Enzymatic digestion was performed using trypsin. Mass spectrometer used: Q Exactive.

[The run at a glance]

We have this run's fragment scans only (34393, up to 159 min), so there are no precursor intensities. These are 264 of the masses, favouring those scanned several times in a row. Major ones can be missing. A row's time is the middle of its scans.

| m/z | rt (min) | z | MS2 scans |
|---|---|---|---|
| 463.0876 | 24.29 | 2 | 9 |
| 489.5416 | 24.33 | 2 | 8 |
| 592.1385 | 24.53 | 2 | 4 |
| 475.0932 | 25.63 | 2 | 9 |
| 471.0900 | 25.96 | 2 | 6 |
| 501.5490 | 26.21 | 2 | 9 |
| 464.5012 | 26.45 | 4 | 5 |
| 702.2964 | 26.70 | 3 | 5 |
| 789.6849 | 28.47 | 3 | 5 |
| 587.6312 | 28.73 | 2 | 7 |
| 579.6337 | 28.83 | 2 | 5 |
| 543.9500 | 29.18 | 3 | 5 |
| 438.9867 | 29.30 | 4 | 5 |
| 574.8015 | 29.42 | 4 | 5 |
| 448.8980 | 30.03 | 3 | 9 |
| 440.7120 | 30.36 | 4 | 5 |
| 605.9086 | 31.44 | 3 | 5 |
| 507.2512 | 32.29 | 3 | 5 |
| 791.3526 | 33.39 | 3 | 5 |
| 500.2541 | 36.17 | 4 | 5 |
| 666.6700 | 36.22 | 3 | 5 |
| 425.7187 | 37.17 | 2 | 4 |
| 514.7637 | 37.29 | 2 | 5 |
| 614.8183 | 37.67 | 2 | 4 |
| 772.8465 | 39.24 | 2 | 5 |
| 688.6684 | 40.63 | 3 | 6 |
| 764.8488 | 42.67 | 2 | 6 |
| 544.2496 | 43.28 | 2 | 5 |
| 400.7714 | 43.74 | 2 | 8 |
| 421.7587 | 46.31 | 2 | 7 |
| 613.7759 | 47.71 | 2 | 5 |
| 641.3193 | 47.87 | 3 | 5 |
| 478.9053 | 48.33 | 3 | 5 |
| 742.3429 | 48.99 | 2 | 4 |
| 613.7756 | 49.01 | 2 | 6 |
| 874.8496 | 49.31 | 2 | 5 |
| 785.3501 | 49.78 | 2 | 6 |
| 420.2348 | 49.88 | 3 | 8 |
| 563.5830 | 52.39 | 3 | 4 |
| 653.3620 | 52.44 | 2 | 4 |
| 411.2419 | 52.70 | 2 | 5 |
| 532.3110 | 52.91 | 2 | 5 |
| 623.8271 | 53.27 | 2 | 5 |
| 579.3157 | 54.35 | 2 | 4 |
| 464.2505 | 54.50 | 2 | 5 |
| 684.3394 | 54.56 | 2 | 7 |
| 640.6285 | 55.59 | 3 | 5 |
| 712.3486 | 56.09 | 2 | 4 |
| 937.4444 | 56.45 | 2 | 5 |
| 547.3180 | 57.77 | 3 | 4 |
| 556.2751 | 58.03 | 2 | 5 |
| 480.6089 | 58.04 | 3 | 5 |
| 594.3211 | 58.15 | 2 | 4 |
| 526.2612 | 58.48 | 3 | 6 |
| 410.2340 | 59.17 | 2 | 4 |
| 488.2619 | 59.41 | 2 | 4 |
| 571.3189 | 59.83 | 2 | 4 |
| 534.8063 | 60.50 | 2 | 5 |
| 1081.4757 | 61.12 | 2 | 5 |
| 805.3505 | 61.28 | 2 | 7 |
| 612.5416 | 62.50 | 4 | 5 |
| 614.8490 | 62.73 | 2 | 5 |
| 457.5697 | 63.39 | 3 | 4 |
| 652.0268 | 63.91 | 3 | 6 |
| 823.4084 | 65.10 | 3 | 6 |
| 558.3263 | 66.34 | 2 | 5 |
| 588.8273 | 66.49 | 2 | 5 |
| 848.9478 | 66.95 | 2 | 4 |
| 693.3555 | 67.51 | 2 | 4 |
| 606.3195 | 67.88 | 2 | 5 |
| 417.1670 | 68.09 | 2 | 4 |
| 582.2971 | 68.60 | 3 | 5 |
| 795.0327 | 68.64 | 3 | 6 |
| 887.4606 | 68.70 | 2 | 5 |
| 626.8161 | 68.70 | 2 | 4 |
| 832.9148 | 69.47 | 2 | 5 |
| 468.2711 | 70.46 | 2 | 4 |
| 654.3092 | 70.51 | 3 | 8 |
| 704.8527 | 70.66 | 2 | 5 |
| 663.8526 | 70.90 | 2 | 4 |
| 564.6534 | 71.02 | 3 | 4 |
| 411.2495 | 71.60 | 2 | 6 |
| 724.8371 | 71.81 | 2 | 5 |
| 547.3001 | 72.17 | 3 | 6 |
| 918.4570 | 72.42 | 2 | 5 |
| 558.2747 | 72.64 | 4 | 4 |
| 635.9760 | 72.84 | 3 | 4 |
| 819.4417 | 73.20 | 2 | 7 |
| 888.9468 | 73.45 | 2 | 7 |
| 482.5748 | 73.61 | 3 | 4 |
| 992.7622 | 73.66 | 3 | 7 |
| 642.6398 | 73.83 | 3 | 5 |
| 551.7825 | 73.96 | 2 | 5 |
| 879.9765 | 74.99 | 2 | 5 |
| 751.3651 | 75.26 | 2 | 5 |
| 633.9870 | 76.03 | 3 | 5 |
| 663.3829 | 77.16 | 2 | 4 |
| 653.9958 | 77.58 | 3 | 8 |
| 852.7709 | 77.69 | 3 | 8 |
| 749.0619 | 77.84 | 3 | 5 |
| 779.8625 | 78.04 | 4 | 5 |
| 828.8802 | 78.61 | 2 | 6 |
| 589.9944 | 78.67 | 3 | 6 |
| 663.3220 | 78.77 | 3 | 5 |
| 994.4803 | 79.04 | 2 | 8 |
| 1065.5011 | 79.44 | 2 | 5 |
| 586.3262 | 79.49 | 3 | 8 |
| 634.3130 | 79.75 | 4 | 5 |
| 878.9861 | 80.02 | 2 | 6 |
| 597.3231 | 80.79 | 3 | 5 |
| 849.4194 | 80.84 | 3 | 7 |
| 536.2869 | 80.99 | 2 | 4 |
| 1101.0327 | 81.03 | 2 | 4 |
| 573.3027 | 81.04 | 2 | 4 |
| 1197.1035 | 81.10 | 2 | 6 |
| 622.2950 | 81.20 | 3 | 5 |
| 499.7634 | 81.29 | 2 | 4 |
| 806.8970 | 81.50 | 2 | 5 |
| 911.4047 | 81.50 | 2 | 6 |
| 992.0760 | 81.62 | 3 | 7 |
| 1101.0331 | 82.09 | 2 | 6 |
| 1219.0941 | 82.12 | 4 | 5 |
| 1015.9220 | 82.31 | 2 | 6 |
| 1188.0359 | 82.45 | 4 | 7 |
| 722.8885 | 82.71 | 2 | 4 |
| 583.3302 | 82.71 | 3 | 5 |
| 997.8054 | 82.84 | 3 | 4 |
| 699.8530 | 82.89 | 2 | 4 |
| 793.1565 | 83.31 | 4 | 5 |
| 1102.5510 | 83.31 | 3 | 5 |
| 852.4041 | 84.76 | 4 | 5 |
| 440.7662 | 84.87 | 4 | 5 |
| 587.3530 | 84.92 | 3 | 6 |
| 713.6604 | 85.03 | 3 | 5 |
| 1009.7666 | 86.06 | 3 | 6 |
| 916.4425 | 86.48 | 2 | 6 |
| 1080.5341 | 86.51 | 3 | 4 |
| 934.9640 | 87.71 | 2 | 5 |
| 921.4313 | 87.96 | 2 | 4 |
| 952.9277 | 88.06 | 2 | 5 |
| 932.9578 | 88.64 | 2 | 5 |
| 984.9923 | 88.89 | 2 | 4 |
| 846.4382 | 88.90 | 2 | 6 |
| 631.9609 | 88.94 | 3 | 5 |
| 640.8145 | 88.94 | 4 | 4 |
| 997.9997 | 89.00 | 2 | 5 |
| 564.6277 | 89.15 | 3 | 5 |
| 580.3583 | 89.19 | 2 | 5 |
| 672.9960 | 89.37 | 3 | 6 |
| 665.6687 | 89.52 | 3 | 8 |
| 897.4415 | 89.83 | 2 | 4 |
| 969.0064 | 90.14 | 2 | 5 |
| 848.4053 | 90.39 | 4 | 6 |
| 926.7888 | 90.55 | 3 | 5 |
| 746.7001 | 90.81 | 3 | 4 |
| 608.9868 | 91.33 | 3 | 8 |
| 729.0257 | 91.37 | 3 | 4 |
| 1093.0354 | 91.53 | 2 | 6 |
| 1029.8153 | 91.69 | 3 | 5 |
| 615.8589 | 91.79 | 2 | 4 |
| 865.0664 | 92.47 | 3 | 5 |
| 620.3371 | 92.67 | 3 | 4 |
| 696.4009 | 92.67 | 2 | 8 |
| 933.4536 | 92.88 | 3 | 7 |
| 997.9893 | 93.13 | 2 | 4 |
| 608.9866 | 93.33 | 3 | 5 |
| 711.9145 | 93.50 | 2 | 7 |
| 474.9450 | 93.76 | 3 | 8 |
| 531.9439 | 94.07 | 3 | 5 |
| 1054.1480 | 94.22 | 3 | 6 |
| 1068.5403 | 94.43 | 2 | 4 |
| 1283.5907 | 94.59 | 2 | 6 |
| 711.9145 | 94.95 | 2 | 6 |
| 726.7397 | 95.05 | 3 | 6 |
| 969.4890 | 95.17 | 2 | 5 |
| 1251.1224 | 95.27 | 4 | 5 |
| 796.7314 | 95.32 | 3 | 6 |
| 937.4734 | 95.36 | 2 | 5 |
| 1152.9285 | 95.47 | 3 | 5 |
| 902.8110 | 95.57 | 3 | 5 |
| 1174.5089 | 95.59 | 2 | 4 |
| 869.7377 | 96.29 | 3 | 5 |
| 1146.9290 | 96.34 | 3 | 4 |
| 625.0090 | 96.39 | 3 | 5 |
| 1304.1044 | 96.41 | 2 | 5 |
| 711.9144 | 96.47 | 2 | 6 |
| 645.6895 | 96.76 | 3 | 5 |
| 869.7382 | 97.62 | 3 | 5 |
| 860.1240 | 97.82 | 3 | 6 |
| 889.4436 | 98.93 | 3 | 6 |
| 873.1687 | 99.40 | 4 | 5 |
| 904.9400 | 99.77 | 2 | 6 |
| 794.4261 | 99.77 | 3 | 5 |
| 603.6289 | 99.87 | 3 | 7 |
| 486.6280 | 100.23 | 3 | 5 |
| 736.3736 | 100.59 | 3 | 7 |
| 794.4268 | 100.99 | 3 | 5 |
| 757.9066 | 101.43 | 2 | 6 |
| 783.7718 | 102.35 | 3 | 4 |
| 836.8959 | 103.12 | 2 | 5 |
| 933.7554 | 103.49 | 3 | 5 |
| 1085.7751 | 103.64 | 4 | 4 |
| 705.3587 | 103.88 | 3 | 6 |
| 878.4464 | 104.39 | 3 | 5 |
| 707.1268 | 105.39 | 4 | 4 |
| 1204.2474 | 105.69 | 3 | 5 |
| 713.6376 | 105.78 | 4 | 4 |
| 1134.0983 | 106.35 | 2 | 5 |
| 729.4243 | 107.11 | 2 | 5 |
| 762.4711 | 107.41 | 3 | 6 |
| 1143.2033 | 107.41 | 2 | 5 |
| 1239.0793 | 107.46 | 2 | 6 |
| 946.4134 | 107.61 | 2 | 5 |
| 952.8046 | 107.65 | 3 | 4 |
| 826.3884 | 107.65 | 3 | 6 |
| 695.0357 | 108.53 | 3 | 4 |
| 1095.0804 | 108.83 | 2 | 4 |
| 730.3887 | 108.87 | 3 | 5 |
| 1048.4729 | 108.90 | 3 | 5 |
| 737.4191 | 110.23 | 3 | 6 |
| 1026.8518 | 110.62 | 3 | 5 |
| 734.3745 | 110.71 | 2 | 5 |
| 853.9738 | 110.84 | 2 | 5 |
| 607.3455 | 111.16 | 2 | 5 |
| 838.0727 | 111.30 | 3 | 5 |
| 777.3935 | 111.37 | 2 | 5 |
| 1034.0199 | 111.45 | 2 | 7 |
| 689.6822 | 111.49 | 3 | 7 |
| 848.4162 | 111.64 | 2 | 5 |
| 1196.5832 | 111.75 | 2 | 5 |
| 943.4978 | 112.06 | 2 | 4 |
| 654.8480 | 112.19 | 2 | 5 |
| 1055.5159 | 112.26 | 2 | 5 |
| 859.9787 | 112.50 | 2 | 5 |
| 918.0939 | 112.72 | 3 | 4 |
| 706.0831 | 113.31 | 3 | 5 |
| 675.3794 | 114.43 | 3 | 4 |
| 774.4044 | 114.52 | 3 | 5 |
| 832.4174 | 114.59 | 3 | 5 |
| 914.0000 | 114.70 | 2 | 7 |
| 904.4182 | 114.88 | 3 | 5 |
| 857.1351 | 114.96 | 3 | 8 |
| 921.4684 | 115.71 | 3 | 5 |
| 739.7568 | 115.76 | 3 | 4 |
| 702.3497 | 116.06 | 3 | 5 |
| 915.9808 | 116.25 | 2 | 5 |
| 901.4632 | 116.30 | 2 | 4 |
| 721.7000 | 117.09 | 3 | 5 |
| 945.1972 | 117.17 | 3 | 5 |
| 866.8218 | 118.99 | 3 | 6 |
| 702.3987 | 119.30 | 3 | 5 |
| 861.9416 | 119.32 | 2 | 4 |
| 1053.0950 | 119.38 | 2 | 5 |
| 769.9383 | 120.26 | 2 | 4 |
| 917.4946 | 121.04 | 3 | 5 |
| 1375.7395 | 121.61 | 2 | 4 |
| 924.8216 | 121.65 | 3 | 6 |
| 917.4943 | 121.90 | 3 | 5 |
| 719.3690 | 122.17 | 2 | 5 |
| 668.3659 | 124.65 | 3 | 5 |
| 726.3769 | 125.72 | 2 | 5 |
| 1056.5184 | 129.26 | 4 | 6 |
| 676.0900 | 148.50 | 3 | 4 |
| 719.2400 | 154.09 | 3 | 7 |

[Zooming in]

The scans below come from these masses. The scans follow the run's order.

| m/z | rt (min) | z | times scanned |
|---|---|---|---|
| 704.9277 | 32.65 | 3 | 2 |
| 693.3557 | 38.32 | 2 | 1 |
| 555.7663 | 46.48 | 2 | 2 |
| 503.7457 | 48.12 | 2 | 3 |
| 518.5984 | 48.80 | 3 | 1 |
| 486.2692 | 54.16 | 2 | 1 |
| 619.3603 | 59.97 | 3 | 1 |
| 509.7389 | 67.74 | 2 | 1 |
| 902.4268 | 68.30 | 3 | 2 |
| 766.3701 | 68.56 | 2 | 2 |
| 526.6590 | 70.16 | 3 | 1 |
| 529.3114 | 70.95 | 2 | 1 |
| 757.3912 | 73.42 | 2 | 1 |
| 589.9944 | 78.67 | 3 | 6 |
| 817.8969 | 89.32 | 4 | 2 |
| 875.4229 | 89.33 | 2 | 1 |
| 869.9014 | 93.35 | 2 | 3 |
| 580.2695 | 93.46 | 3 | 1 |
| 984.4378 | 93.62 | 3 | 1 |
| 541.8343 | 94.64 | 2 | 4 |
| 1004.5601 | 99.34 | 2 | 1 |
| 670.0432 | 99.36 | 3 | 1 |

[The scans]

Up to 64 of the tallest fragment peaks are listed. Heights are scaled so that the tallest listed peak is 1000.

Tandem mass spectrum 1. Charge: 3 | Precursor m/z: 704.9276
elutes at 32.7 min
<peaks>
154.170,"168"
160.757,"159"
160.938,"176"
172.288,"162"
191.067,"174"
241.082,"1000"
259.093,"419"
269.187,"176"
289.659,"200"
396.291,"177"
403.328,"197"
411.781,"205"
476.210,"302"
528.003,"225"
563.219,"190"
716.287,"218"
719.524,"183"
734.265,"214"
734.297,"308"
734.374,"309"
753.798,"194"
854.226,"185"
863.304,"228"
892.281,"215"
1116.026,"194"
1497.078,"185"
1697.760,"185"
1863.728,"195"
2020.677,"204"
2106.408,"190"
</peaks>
Assignment: KMDDDEEEEEEEEERGD, probability 90%
Peak identities:
y2: 191.067
y4: 476.210
y6-H2O: 716.287
b6: 734.265
y6: 734.297
b7: 863.304

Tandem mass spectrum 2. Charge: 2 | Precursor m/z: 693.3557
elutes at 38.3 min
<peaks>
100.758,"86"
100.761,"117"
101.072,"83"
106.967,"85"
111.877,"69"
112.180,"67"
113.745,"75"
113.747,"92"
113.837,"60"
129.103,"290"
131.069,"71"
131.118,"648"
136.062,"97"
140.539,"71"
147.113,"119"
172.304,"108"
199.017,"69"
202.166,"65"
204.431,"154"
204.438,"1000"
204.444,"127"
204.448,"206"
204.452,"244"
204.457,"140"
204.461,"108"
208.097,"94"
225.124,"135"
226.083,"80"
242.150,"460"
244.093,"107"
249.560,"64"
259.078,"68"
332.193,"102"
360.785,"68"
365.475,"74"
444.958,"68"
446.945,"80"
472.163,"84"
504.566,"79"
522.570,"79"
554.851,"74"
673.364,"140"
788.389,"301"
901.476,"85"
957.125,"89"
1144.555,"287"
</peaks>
Assignment: IQNELDNQVNAK, probability 99%
Peak identities:
imm(Q): 101.072
y1-H2O: 129.103
y1: 147.113
b2-NH3: 225.124
b2: 242.150
y3: 332.193
y6: 673.364
y7: 788.389
y8: 901.476
y10: 1144.555

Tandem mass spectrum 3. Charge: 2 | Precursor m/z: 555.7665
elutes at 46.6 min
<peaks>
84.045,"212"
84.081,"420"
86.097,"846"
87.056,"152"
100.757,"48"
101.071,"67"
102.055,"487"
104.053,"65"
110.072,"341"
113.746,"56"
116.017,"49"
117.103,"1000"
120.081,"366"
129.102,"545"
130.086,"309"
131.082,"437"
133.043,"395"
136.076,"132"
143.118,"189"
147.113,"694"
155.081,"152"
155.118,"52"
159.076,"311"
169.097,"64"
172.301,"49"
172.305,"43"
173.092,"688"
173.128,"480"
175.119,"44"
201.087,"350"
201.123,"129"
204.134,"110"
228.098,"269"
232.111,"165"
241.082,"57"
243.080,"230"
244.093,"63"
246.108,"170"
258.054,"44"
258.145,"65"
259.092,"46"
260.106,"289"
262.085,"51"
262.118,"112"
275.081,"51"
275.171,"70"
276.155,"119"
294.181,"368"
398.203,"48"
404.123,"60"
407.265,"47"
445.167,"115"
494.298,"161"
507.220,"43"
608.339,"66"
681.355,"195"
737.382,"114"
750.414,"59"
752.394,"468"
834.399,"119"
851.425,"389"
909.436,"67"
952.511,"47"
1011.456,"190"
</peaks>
Assignment: VC(+57.02)NENSLFK, probability 99%
Peak identities:
imm(E-H2O): 84.045
imm(K-NH3): 84.081
imm(L/I): 86.097
imm(N): 87.056
imm(E): 102.055
imm(F): 120.081
y1-H2O: 129.102
y1-NH3: 130.086
imm(C(cam)): 133.043
y1: 147.113
a2: 232.111
b2: 260.106
y2: 294.181
int. C(+57.02)NE: 404.123
y3: 407.265
int. NENS: 445.167
y4: 494.298
y5: 608.339
y6: 737.382
y7-NH3: 834.399
y7: 851.425
y8: 1011.456

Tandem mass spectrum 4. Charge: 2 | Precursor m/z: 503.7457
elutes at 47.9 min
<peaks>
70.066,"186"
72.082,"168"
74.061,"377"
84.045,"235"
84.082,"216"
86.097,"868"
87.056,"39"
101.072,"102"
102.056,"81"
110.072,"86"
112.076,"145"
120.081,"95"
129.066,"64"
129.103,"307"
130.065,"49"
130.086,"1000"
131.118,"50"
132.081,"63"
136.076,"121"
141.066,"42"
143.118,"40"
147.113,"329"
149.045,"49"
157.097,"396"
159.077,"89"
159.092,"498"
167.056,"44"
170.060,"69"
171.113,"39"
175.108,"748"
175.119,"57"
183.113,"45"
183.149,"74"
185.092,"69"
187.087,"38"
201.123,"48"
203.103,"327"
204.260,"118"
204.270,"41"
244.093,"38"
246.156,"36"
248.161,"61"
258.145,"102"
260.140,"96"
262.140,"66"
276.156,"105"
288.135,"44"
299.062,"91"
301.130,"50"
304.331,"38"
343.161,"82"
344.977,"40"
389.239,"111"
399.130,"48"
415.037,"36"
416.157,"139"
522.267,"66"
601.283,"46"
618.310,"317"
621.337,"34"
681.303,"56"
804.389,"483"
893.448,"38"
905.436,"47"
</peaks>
Assignment: TTWNDLEK, probability 99%
Peak identities:
a1: 74.061
imm(E-H2O): 84.045
imm(K-NH3): 84.082
imm(L/I): 86.097
imm(N): 87.056
imm(E): 102.056
y1-H2O: 129.103
y1-NH3: 130.086
y1: 147.113
imm(W): 159.092
a2: 175.108
b2-H2O: 185.092
b2: 203.103
y2-H2O: 258.145
int. TW-CO: 260.140
y2: 276.156
int. TW: 288.135
int. WN: 301.130
int. NDL: 343.161
y3: 389.239
int. WND: 416.157
y5-NH3: 601.283
y5: 618.310
y6: 804.389
y7: 905.436

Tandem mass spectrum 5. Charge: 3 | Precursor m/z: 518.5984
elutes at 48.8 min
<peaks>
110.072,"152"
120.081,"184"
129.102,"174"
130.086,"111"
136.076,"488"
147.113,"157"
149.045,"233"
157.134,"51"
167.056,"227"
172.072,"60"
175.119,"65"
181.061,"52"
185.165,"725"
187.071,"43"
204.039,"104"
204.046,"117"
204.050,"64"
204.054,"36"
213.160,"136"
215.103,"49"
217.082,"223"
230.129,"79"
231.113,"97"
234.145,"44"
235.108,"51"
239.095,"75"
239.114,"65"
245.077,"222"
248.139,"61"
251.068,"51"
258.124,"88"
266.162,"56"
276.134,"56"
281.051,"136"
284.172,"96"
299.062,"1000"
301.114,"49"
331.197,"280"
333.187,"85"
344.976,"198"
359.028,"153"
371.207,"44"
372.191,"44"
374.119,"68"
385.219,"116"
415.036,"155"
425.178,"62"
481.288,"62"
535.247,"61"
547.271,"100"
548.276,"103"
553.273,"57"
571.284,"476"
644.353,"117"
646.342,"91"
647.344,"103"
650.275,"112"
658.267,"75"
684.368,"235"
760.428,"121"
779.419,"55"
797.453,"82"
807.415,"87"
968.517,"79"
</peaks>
Assignment: LVDEEGNLIGETHK, probability 99%
Peak identities:
imm(H): 110.072
y1-H2O: 129.102
y1-NH3: 130.086
y1: 147.113
a2: 185.165
b2: 213.160
y2-H2O: 266.162
y2: 284.172
int. EGN: 301.114
int. DEE: 374.119
y3: 385.219
int. GETH: 425.178
y5-H2O: 553.273
y5: 571.284
y6: 684.368
y7: 797.453
y9: 968.517

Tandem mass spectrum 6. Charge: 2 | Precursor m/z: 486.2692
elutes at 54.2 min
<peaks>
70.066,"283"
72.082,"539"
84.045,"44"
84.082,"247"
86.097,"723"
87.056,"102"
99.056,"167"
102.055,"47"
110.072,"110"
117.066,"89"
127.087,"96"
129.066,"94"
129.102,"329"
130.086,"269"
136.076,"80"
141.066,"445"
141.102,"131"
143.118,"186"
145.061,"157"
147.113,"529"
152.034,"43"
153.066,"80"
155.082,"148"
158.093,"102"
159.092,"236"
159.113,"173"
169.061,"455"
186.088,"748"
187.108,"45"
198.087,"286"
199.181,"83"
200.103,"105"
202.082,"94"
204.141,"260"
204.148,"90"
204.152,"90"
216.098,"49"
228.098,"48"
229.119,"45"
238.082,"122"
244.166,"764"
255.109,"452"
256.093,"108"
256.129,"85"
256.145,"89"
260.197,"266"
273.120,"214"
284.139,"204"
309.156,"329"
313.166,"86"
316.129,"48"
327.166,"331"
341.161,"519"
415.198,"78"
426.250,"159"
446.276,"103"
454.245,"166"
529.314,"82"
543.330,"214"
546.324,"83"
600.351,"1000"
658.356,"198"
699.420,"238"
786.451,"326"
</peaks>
Assignment: ANSVGPWIK, probability 99%
Peak identities:
imm(P): 70.066
imm(V): 72.082
imm(K-NH3): 84.082
imm(L/I): 86.097
imm(N): 87.056
int. GP-CO: 127.087
y1-H2O: 129.102
y1-NH3: 130.086
y1: 147.113
int. GP: 155.082
a2: 158.093
imm(W): 159.092
int. SV-CO: 159.113
b2-NH3: 169.061
b2: 186.088
int. SV: 187.108
int. NS: 202.082
b3-H2O: 255.109
b3-NH3: 256.093
int. PW-CO: 256.145
y2: 260.197
b3: 273.120
int. PW: 284.139
int. GPW: 341.161
y3: 446.276
int. GPWI: 454.245
y4: 543.330
y5: 600.351
y6: 699.420
y7: 786.451

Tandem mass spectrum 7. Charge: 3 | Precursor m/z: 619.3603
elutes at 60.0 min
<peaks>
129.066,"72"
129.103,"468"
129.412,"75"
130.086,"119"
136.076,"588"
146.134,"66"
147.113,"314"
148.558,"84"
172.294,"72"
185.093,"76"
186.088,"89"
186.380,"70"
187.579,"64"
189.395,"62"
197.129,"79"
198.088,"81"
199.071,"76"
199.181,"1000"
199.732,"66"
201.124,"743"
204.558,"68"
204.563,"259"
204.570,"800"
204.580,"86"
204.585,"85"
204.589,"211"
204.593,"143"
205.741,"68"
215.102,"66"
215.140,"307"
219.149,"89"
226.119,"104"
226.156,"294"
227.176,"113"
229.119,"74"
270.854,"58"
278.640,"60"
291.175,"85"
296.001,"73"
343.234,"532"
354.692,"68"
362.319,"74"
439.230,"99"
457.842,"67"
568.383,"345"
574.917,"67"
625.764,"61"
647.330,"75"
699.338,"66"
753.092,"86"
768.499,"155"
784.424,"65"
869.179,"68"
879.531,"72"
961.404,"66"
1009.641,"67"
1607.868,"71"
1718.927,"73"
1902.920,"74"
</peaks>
Assignment: unidentified

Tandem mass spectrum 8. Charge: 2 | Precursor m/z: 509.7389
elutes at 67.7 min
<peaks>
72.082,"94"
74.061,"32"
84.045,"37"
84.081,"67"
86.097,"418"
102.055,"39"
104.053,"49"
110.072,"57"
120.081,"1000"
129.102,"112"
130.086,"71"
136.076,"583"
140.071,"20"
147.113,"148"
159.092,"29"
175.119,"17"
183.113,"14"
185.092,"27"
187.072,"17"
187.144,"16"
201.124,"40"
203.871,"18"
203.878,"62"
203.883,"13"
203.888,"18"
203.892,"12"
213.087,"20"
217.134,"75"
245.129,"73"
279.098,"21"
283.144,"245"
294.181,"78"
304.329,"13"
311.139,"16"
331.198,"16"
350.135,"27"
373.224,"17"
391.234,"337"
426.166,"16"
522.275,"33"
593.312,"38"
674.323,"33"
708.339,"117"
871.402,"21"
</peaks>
Assignment: FYDAMPFK, probability 99%
Peak identities:
imm(K-NH3): 84.081
imm(M): 104.053
imm(F): 120.081
y1-H2O: 129.102
y1-NH3: 130.086
imm(Y): 136.076
y1: 147.113
int. DA: 187.072
int. PF-CO: 217.134
int. PF: 245.129
int. YD: 279.098
a2: 283.144
y2: 294.181
b2: 311.139
int. YDA: 350.135
y3-H2O: 373.224
y3: 391.234
b3: 426.166
y4: 522.275
y5: 593.312
y6: 708.339
y7: 871.402

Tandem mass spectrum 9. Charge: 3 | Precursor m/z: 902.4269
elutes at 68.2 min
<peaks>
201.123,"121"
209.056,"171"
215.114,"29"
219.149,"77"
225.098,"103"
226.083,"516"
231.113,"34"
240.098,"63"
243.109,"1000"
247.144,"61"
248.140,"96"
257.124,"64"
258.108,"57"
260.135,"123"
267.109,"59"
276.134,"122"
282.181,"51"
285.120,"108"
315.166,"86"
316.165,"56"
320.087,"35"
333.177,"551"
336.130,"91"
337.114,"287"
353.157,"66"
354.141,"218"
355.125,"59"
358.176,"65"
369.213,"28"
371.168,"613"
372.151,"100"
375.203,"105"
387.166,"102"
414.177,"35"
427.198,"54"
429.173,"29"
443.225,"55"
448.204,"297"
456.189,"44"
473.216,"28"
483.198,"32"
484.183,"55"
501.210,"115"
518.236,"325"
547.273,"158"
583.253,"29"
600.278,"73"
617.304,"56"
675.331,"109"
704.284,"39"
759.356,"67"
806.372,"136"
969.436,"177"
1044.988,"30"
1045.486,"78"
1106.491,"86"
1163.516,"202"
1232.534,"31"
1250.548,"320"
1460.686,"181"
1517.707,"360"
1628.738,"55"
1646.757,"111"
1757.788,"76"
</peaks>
Assignment: NQQFVSLNQEGPISGHYMQVDGEK, probability 99%
Peak identities:
int. SL: 201.123
a2: 215.114
int. FV-CO: 219.149
b2-H2O: 225.098
b2-NH3: 226.083
int. QE-H2O: 240.098
b2: 243.109
int. FV: 247.144
int. QF-CO: 248.140
int. QQ: 257.124
int. QE: 258.108
int. QF: 276.134
y3-H2O: 315.166
y3: 333.177
b3-H2O: 353.157
b3-NH3: 354.141
b3: 371.168
int. NQE: 372.151
int. QFV: 375.203
int. NQEG: 429.173
int. SLNQ: 443.225
y4: 448.204
b4-NH3: 501.210
b4: 518.236
y5: 547.273
b5-NH3: 600.278
b5: 617.304
y6: 675.331
y14^2+: 759.356
y7: 806.372
y8: 969.436
y19^2+: 1044.988
y9: 1106.491
y10: 1163.516
y11-H2O: 1232.534
y11: 1250.548
y13: 1460.686
y14: 1517.707
y15-H2O: 1628.738
y15: 1646.757
y16-NH3: 1757.788

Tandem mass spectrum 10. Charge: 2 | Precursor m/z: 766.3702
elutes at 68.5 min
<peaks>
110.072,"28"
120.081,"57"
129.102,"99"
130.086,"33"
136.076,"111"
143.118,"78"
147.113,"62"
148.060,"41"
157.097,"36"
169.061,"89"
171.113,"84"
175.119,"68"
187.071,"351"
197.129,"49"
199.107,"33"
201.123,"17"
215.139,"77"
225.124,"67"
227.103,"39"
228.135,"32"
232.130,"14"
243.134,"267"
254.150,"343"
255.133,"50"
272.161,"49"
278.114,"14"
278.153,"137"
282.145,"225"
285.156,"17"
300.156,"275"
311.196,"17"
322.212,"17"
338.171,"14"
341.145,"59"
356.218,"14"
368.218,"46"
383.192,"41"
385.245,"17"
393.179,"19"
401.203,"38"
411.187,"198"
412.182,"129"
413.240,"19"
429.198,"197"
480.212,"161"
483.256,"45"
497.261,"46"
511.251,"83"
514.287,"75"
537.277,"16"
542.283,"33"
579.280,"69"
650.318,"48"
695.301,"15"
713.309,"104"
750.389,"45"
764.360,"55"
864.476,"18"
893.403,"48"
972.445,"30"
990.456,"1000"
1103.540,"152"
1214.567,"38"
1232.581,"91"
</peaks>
Assignment: EGIELPENAVSDMK, probability 99%
Peak identities:
y1-H2O: 129.102
y1-NH3: 130.086
int. GI-CO: 143.118
y1: 147.113
b2-H2O: 169.061
int. GI: 171.113
b2: 187.071
int. PE-CO: 199.107
int. IE-CO: 215.139
int. IE-H2O: 225.124
int. PE: 227.103
int. IE: 243.134
a3: 272.161
y2: 278.153
b3-H2O: 282.145
int. NAV: 285.156
b3: 300.156
int. PEN: 341.145
int. IEL: 356.218
y3: 393.179
a4: 401.203
b4-H2O: 411.187
int. PENA: 412.182
int. GIEL: 413.240
b4: 429.198
y4: 480.212
int. PENAV: 511.251
a5: 514.287
b5: 542.283
y5: 579.280
y6: 650.318
y7: 764.360
y8: 893.403
y9-H2O: 972.445
y9: 990.456
y10: 1103.540
y11-H2O: 1214.567
y11: 1232.581

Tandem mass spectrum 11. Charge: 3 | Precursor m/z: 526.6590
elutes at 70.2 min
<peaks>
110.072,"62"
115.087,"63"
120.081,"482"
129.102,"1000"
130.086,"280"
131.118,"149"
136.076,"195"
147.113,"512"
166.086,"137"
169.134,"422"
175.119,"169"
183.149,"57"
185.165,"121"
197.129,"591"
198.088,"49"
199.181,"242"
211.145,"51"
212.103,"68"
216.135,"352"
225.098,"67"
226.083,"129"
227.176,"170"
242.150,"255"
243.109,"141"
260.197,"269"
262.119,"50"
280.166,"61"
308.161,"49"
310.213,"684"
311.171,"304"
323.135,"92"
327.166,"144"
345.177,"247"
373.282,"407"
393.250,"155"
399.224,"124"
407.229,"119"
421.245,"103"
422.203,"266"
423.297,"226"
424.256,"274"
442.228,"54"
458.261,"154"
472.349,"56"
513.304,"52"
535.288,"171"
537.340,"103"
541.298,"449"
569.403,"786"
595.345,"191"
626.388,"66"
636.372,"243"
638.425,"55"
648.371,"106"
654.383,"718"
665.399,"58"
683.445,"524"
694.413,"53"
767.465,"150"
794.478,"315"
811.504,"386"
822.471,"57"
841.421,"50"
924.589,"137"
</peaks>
Assignment: SKEPVLLQNPVLLK, probability 99%
Peak identities:
y1-H2O: 129.102
y1-NH3: 130.086
y1: 147.113
int. PV-CO: 169.134
int. PV: 197.129
int. LL-CO: 199.181
int. NP: 212.103
b2: 216.135
int. LL: 227.176
int. LQ: 242.150
int. QN: 243.109
y2: 260.197
int. PVL: 310.213
int. NPV: 311.171
b3-H2O: 327.166
b3: 345.177
y3: 373.282
int. PVLL: 423.297
int. NPVL: 424.256
b4: 442.228
y4: 472.349
a5: 513.304
b5: 541.298
y5: 569.403
a6: 626.388
b6-H2O: 636.372
b6: 654.383
int. PVLLQN: 665.399
y6: 683.445
b7: 767.465
y7-NH3: 794.478
y7: 811.504
y8: 924.589

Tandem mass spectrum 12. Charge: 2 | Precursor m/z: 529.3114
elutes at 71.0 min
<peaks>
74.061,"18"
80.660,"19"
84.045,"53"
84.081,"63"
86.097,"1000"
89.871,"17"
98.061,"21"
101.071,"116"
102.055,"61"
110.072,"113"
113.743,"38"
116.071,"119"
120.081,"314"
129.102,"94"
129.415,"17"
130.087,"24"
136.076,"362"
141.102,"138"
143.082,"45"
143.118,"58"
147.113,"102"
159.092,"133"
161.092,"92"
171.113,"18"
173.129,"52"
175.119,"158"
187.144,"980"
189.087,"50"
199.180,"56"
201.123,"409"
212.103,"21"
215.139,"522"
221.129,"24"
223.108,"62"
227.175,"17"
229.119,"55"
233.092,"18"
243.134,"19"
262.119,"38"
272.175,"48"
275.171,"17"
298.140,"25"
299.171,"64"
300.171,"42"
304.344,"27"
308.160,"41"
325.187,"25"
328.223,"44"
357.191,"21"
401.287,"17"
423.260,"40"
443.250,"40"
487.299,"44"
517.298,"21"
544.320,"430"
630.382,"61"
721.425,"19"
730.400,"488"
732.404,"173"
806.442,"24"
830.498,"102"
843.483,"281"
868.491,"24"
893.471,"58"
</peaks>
Assignment: TIIWGLQAR, probability 80%
Peak identities:
a1: 74.061
imm(Q-NH3): 84.045
imm(L/I): 86.097
imm(Q): 101.071
int. GL-CO: 143.118
imm(W): 159.092
int. GL: 171.113
y1: 175.119
a2: 187.144
int. II-CO: 199.180
b2: 215.139
int. II: 227.175
int. IW-CO: 272.175
int. GLQ: 299.171
int. IW: 300.171
b3: 328.223
y3-NH3: 357.191
y4: 487.299
y5: 544.320
y6: 730.400
y7: 843.483

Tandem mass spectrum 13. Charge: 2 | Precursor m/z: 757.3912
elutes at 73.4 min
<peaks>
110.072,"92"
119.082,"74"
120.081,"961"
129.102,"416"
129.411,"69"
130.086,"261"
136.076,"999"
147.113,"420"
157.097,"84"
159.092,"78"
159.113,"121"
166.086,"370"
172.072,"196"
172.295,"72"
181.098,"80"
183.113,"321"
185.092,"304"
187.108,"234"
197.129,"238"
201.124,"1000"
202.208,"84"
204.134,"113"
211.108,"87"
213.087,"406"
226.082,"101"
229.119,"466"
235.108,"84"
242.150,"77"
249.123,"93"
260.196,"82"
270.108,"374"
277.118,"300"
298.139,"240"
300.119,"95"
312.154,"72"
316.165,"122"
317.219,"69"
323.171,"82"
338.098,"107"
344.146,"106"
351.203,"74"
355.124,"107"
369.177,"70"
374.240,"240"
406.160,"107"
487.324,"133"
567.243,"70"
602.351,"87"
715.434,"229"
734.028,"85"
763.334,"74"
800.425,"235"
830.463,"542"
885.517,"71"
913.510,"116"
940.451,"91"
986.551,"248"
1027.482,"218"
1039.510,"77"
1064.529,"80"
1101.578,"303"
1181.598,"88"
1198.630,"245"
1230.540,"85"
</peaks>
Assignment: EVSPDGVDLDLNLK, probability 99%
Peak identities:
y1-H2O: 129.102
y1-NH3: 130.086
y1: 147.113
a2: 201.124
b2-H2O: 211.108
b2: 229.119
y2: 260.196
int. PDG: 270.108
b3-H2O: 298.139
int. SPD: 300.119
int. DLD: 344.146
int. PDGV: 369.177
y3: 374.240
y4: 487.324
b6-H2O: 567.243
y5: 602.351
y6: 715.434
y7: 830.463
y9: 986.551
y10: 1101.578
y11-NH3: 1181.598
y11: 1198.630

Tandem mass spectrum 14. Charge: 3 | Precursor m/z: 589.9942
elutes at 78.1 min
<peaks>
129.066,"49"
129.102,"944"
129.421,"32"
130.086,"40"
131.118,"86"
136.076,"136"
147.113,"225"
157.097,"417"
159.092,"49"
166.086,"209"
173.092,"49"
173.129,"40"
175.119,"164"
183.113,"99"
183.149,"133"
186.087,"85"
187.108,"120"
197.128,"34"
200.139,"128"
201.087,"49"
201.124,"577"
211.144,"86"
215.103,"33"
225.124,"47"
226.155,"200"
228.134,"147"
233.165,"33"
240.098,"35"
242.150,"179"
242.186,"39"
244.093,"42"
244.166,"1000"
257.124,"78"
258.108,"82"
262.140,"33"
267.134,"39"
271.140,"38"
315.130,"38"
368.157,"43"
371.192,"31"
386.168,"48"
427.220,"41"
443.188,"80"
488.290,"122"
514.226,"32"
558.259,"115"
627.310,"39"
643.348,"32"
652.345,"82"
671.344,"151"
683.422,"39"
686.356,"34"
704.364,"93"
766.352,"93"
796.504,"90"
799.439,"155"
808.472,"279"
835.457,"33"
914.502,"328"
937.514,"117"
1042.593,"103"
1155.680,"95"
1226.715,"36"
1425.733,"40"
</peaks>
Assignment: VGAENAALKPITDMLPK, probability 99%
Peak identities:
int. GA: 129.066
a2: 129.102
y1-NH3: 130.086
y1: 147.113
b2: 157.097
int. AE-CO: 173.092
int. PI-CO: 183.149
int. NA: 186.087
a3: 200.139
int. AE: 201.087
int. PI: 211.144
y2-H2O: 226.155
b3: 228.134
int. GAE-H2O: 240.098
int. LK: 242.186
int. EN: 244.093
y2: 244.166
int. NAA: 257.124
int. GAE: 258.108
int. AEN: 315.130
int. AENA: 386.168
int. PITD: 427.220
y4: 488.290
int. PITDM: 558.259
int. PITDML: 671.344
y6-H2O: 686.356
y6: 704.364
y7-H2O: 799.439
y8: 914.502
y9: 1042.593
y10: 1155.680
y11: 1226.715

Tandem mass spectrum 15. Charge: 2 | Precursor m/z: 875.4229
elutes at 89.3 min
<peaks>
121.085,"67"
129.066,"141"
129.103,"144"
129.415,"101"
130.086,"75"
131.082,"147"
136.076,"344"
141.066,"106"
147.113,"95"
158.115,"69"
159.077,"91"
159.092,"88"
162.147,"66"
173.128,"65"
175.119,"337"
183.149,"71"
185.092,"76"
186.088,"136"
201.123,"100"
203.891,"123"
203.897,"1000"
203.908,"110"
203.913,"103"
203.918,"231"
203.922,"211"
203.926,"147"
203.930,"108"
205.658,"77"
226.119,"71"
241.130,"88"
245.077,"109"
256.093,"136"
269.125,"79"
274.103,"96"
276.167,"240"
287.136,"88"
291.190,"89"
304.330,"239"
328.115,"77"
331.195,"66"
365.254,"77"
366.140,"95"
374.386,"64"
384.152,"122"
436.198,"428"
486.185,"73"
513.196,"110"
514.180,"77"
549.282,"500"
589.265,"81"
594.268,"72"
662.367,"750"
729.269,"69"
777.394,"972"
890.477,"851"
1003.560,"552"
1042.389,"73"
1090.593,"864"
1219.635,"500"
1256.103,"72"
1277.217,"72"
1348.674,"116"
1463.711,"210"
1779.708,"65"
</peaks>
Assignment: GAGTDEESLIDILC(+57.02)TR, probability 99%
Peak identities:
b2: 129.066
int. GT-CO: 131.082
int. GT-H2O: 141.066
int. GT: 159.077
int. SL-CO: 173.128
y1: 175.119
b3: 186.088
int. SL: 201.123
int. DE: 245.077
int. GTD-H2O: 256.093
b4-H2O: 269.125
int. GTD: 274.103
y2: 276.167
b4: 287.136
b5-H2O: 384.152
y3: 436.198
b6-H2O: 513.196
y4: 549.282
y5: 662.367
b8-H2O: 729.269
y6: 777.394
y7: 890.477
y8: 1003.560
y9: 1090.593
y10: 1219.635
y11: 1348.674
y12: 1463.711

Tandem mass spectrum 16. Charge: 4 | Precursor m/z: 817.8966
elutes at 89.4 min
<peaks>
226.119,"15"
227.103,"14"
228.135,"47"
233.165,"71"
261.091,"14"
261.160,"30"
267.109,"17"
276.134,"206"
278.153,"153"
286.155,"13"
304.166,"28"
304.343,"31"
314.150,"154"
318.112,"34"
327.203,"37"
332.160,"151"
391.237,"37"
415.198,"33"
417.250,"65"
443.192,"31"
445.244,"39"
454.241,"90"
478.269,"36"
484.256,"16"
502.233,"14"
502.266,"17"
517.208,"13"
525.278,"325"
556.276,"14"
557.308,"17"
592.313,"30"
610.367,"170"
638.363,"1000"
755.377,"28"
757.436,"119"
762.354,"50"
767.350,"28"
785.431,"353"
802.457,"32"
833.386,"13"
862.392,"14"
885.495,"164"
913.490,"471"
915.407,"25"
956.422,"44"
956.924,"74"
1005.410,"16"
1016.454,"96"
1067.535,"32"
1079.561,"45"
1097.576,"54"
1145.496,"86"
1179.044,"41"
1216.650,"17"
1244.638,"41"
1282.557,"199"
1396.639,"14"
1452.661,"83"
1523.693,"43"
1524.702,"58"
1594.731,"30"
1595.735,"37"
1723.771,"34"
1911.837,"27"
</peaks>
Assignment: RAPEALFQPSFLGMEAAGIHETC(+57.02)YNSIMK, probability 99%
Peak identities:
int. QP: 226.119
int. PE: 227.103
int. LF-CO: 233.165
int. ME: 261.091
int. LF: 261.160
int. HE: 267.109
int. FQ: 276.134
y2: 278.153
int. PSF-H2O: 314.150
int. GME: 318.112
int. PSF: 332.160
y3: 391.237
int. PSFL: 445.244
b4: 454.241
y4: 478.269
int. PSFLG: 502.266
b5: 525.278
y5: 592.313
a6: 610.367
b6: 638.363
y6: 755.377
a7: 757.436
y13^2+: 762.354
b7: 785.431
y15^2+: 862.392
a8: 885.495
b8: 913.490
y7: 915.407
y17^2+: 956.422
y17^2+ isotope: 956.924
y8: 1016.454
b10-H2O: 1079.561
b10: 1097.576
y9: 1145.496
a11: 1216.650
b11: 1244.638
y10: 1282.557
y12: 1452.661
y13: 1523.693
y13 isotope: 1524.702
y14: 1594.731
y14 isotope: 1595.735
y15: 1723.771
y17: 1911.837

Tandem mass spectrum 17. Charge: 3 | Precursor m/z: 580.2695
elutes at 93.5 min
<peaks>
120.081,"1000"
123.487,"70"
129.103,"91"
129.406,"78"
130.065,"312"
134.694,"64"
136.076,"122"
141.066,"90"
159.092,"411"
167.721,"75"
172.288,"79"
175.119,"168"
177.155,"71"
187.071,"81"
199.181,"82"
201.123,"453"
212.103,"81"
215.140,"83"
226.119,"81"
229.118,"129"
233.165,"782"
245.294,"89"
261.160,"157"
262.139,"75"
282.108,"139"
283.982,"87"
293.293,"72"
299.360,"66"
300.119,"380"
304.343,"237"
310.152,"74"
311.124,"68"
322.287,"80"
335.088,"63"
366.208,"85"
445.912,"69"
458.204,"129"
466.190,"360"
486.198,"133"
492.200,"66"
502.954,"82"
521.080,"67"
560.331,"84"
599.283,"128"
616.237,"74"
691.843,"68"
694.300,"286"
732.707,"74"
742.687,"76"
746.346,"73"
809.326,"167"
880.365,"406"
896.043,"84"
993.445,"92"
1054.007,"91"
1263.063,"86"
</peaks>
Assignment: FIPSDWLADDIC(+57.02)MR, probability 99%
Peak identities:
imm(F): 120.081
imm(W): 159.092
y1: 175.119
int. AD: 187.071
int. DI-CO: 201.123
int. DI: 229.118
a2: 233.165
b2: 261.160
int. PSD-H2O: 282.108
int. PSD: 300.119
y3: 466.190
int. PSDW: 486.198
int. PSDWL: 599.283
y5: 694.300
b6: 746.346
y6: 809.326
y7: 880.365
y8: 993.445

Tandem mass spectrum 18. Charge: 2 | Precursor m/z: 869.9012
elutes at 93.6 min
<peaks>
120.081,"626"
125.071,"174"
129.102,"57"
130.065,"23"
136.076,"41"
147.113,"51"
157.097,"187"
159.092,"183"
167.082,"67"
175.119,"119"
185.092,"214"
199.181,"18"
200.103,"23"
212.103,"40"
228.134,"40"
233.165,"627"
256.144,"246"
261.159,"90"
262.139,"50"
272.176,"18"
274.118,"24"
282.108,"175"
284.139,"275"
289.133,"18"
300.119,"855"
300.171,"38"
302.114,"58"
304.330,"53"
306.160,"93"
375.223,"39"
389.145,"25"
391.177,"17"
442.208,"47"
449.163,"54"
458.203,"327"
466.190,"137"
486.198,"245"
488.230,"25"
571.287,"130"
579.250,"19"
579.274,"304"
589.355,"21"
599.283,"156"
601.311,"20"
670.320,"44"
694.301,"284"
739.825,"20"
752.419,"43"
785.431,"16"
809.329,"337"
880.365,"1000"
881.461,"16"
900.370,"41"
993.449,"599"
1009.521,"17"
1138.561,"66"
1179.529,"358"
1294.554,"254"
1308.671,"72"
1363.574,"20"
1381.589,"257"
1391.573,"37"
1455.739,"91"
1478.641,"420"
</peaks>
The same neutral mass as scan 17, in a different charge state and at about the same time. Shared peaks include scan 17's b2, y1, y3, y5, y6, y7 and y8.
Assignment: FIPSDWLADDIC(+57.02)MR, probability 99%
Peak identities:
imm(F): 120.081
int. PS-CO: 157.097
imm(W): 159.092
int. PS-H2O: 167.082
y1: 175.119
int. PS: 185.092
a2: 233.165
b2: 261.159
int. WL-CO: 272.176
int. DW-CO: 274.118
int. PSD-H2O: 282.108
y2-NH3: 289.133
int. PSD: 300.119
int. WL: 300.171
int. DW: 302.114
y2: 306.160
int. SDW: 389.145
y3-NH3: 449.163
y3: 466.190
int. PSDW: 486.198
y4: 579.274
int. PSDWL: 599.283
int. PSDWLA: 670.320
y5: 694.301
y12^2+: 739.825
y6: 809.329
y7: 880.365
y8: 993.449
y9: 1179.529
y10: 1294.554
y11-H2O: 1363.574
y11: 1381.589
y12: 1478.641

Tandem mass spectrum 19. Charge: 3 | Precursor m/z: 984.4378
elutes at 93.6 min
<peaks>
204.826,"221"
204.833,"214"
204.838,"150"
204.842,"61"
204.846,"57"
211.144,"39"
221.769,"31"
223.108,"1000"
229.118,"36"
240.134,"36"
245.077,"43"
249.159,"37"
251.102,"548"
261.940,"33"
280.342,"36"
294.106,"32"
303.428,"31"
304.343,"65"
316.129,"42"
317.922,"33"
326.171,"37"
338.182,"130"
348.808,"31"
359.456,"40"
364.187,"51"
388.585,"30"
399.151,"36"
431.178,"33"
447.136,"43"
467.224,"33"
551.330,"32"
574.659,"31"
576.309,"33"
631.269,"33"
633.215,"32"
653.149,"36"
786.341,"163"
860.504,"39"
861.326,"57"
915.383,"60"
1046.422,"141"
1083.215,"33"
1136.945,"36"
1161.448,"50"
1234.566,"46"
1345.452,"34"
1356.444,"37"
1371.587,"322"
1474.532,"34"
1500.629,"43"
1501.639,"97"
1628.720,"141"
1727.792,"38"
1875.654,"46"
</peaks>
Assignment: SYLSDDEWEVVKEPLDMEGFDEYR, probability 99%
Peak identities:
int. PL: 211.144
a2: 223.108
int. EV: 229.118
int. DE: 245.077
b2: 251.102
int. EW: 316.129
int. PLD: 326.171
y2: 338.182
b3: 364.187
int. LSDD: 431.178
int. SDDE: 447.136
y3: 467.224
y6: 786.341
y7: 915.383
y8: 1046.422
y9: 1161.448
y11: 1371.587
y12: 1500.629
y13: 1628.720
y14: 1727.792

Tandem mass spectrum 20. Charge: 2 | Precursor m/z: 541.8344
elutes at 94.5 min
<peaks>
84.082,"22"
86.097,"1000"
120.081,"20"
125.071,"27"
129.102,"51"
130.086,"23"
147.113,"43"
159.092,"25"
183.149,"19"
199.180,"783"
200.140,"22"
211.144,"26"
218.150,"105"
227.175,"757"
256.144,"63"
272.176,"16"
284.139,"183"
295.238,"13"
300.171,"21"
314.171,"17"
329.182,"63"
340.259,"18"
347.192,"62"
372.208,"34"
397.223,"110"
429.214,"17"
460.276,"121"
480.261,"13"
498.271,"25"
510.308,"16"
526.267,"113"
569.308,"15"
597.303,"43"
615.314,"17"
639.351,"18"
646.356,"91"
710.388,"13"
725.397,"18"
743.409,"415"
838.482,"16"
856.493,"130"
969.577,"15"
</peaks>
Assignment: LLLPWLEAK, probability 99%
Peak identities:
imm(K-NH3): 84.082
imm(L/I): 86.097
y1-H2O: 129.102
y1-NH3: 130.086
y1: 147.113
imm(W): 159.092
int. LP-CO: 183.149
a2: 199.180
y2-H2O: 200.140
int. LP: 211.144
y2: 218.150
b2: 227.175
int. PW-CO: 256.144
int. WL-CO: 272.176
int. PW: 284.139
int. WL: 300.171
int. LEA: 314.171
y3-H2O: 329.182
b3: 340.259
y3: 347.192
y6^2+: 372.208
int. LPW: 397.223
int. WLE: 429.214
y4: 460.276
int. LLPW: 510.308
int. PWLE: 526.267
int. PWLEA: 597.303
y5: 646.356
y6-H2O: 725.397
y6: 743.409
y7-H2O: 838.482
y7: 856.493
y8: 969.577

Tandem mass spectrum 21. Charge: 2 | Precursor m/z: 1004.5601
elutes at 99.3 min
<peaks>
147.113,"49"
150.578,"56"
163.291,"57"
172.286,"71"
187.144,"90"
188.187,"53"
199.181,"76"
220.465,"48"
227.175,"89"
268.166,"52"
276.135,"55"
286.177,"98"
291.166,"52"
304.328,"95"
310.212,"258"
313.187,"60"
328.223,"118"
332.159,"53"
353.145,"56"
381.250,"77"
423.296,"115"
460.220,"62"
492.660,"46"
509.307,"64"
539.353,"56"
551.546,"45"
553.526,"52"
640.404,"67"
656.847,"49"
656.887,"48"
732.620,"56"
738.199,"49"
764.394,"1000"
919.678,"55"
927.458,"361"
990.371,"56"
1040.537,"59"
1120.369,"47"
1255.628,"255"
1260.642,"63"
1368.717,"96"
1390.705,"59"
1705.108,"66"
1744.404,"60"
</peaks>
Assignment: LITIAQLSQLYPSFQSAK, probability 90%
Peak identities:
y1: 147.113
a2: 199.181
b2: 227.175
int. TIA-H2O: 268.166
int. FQ: 276.135
int. TIA: 286.177
b3-H2O: 310.212
int. IAQ: 313.187
b3: 328.223
int. PSF: 332.159
b4-H2O: 423.296
int. PSFQ: 460.220
b6: 640.404
y7: 764.394
y8: 927.458
y9: 1040.537
y11: 1255.628
y12: 1368.717

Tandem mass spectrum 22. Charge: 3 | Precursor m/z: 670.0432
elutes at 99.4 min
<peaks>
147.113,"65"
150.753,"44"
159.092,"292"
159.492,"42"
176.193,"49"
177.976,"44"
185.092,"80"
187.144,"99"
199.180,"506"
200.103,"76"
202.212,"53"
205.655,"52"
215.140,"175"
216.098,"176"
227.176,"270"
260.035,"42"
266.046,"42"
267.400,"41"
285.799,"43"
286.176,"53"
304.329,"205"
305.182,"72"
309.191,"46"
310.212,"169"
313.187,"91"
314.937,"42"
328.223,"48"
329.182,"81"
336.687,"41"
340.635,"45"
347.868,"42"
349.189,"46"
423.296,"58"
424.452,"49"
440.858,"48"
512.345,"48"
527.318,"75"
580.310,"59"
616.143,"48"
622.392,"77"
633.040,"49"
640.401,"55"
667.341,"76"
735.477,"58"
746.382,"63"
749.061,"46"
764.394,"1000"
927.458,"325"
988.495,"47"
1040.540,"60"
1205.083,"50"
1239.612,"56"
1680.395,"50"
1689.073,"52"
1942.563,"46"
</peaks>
Same neutral mass as scan 21, at another charge and at about the same time. Shared peaks include that scan's b2, b3, b6, y1, y7, y8 and y9.
Assignment: LITIAQLSQLYPSFQSAK, probability 99%
Peak identities:
y1: 147.113
int. PS: 185.092
int. IT-CO: 187.144
a2: 199.180
int. AQ: 200.103
int. IT: 215.140
int. SQ: 216.098
b2: 227.176
int. TIA: 286.176
y3: 305.182
b3-H2O: 310.212
int. IAQ: 313.187
b3: 328.223
int. QLS: 329.182
b4-H2O: 423.296
b5: 512.345
y5: 580.310
b6-H2O: 622.392
b6: 640.401
y6: 667.341
b7-H2O: 735.477
y7-H2O: 746.382
y7: 764.394
y8: 927.458
y9: 1040.540

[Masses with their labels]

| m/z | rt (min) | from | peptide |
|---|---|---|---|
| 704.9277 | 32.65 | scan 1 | KMDDDEEEEEEEEERGD |
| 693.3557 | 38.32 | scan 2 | IQNELDNQVNAK |
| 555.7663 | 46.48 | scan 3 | VC(+57.02)NENSLFK |
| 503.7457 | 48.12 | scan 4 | TTWNDLEK |
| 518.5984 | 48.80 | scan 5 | LVDEEGNLIGETHK |
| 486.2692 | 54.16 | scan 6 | ANSVGPWIK |
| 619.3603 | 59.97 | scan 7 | unknown |
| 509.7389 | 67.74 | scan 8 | FYDAMPFK |
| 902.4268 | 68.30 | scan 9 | NQQFVSLNQEGPISGHYMQVDGEK |
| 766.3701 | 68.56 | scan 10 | EGIELPENAVSDMK |
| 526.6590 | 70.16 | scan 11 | SKEPVLLQNPVLLK |
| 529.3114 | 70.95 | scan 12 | TIIWGLQAR (uncertain) |
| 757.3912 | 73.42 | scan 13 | EVSPDGVDLDLNLK |
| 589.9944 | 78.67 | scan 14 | VGAENAALKPITDMLPK |
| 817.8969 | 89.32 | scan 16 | RAPEALFQPSFLGMEAAGIHETC(+57.02)YNSIMK |
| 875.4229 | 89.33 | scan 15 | GAGTDEESLIDILC(+57.02)TR |
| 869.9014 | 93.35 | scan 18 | FIPSDWLADDIC(+57.02)MR |
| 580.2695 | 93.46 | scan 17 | FIPSDWLADDIC(+57.02)MR |
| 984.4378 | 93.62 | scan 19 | SYLSDDEWEVVKEPLDMEGFDEYR |
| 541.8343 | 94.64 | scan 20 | LLLPWLEAK |
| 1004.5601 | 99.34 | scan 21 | LITIAQLSQLYPSFQSAK |
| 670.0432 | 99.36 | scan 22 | LITIAQLSQLYPSFQSAK |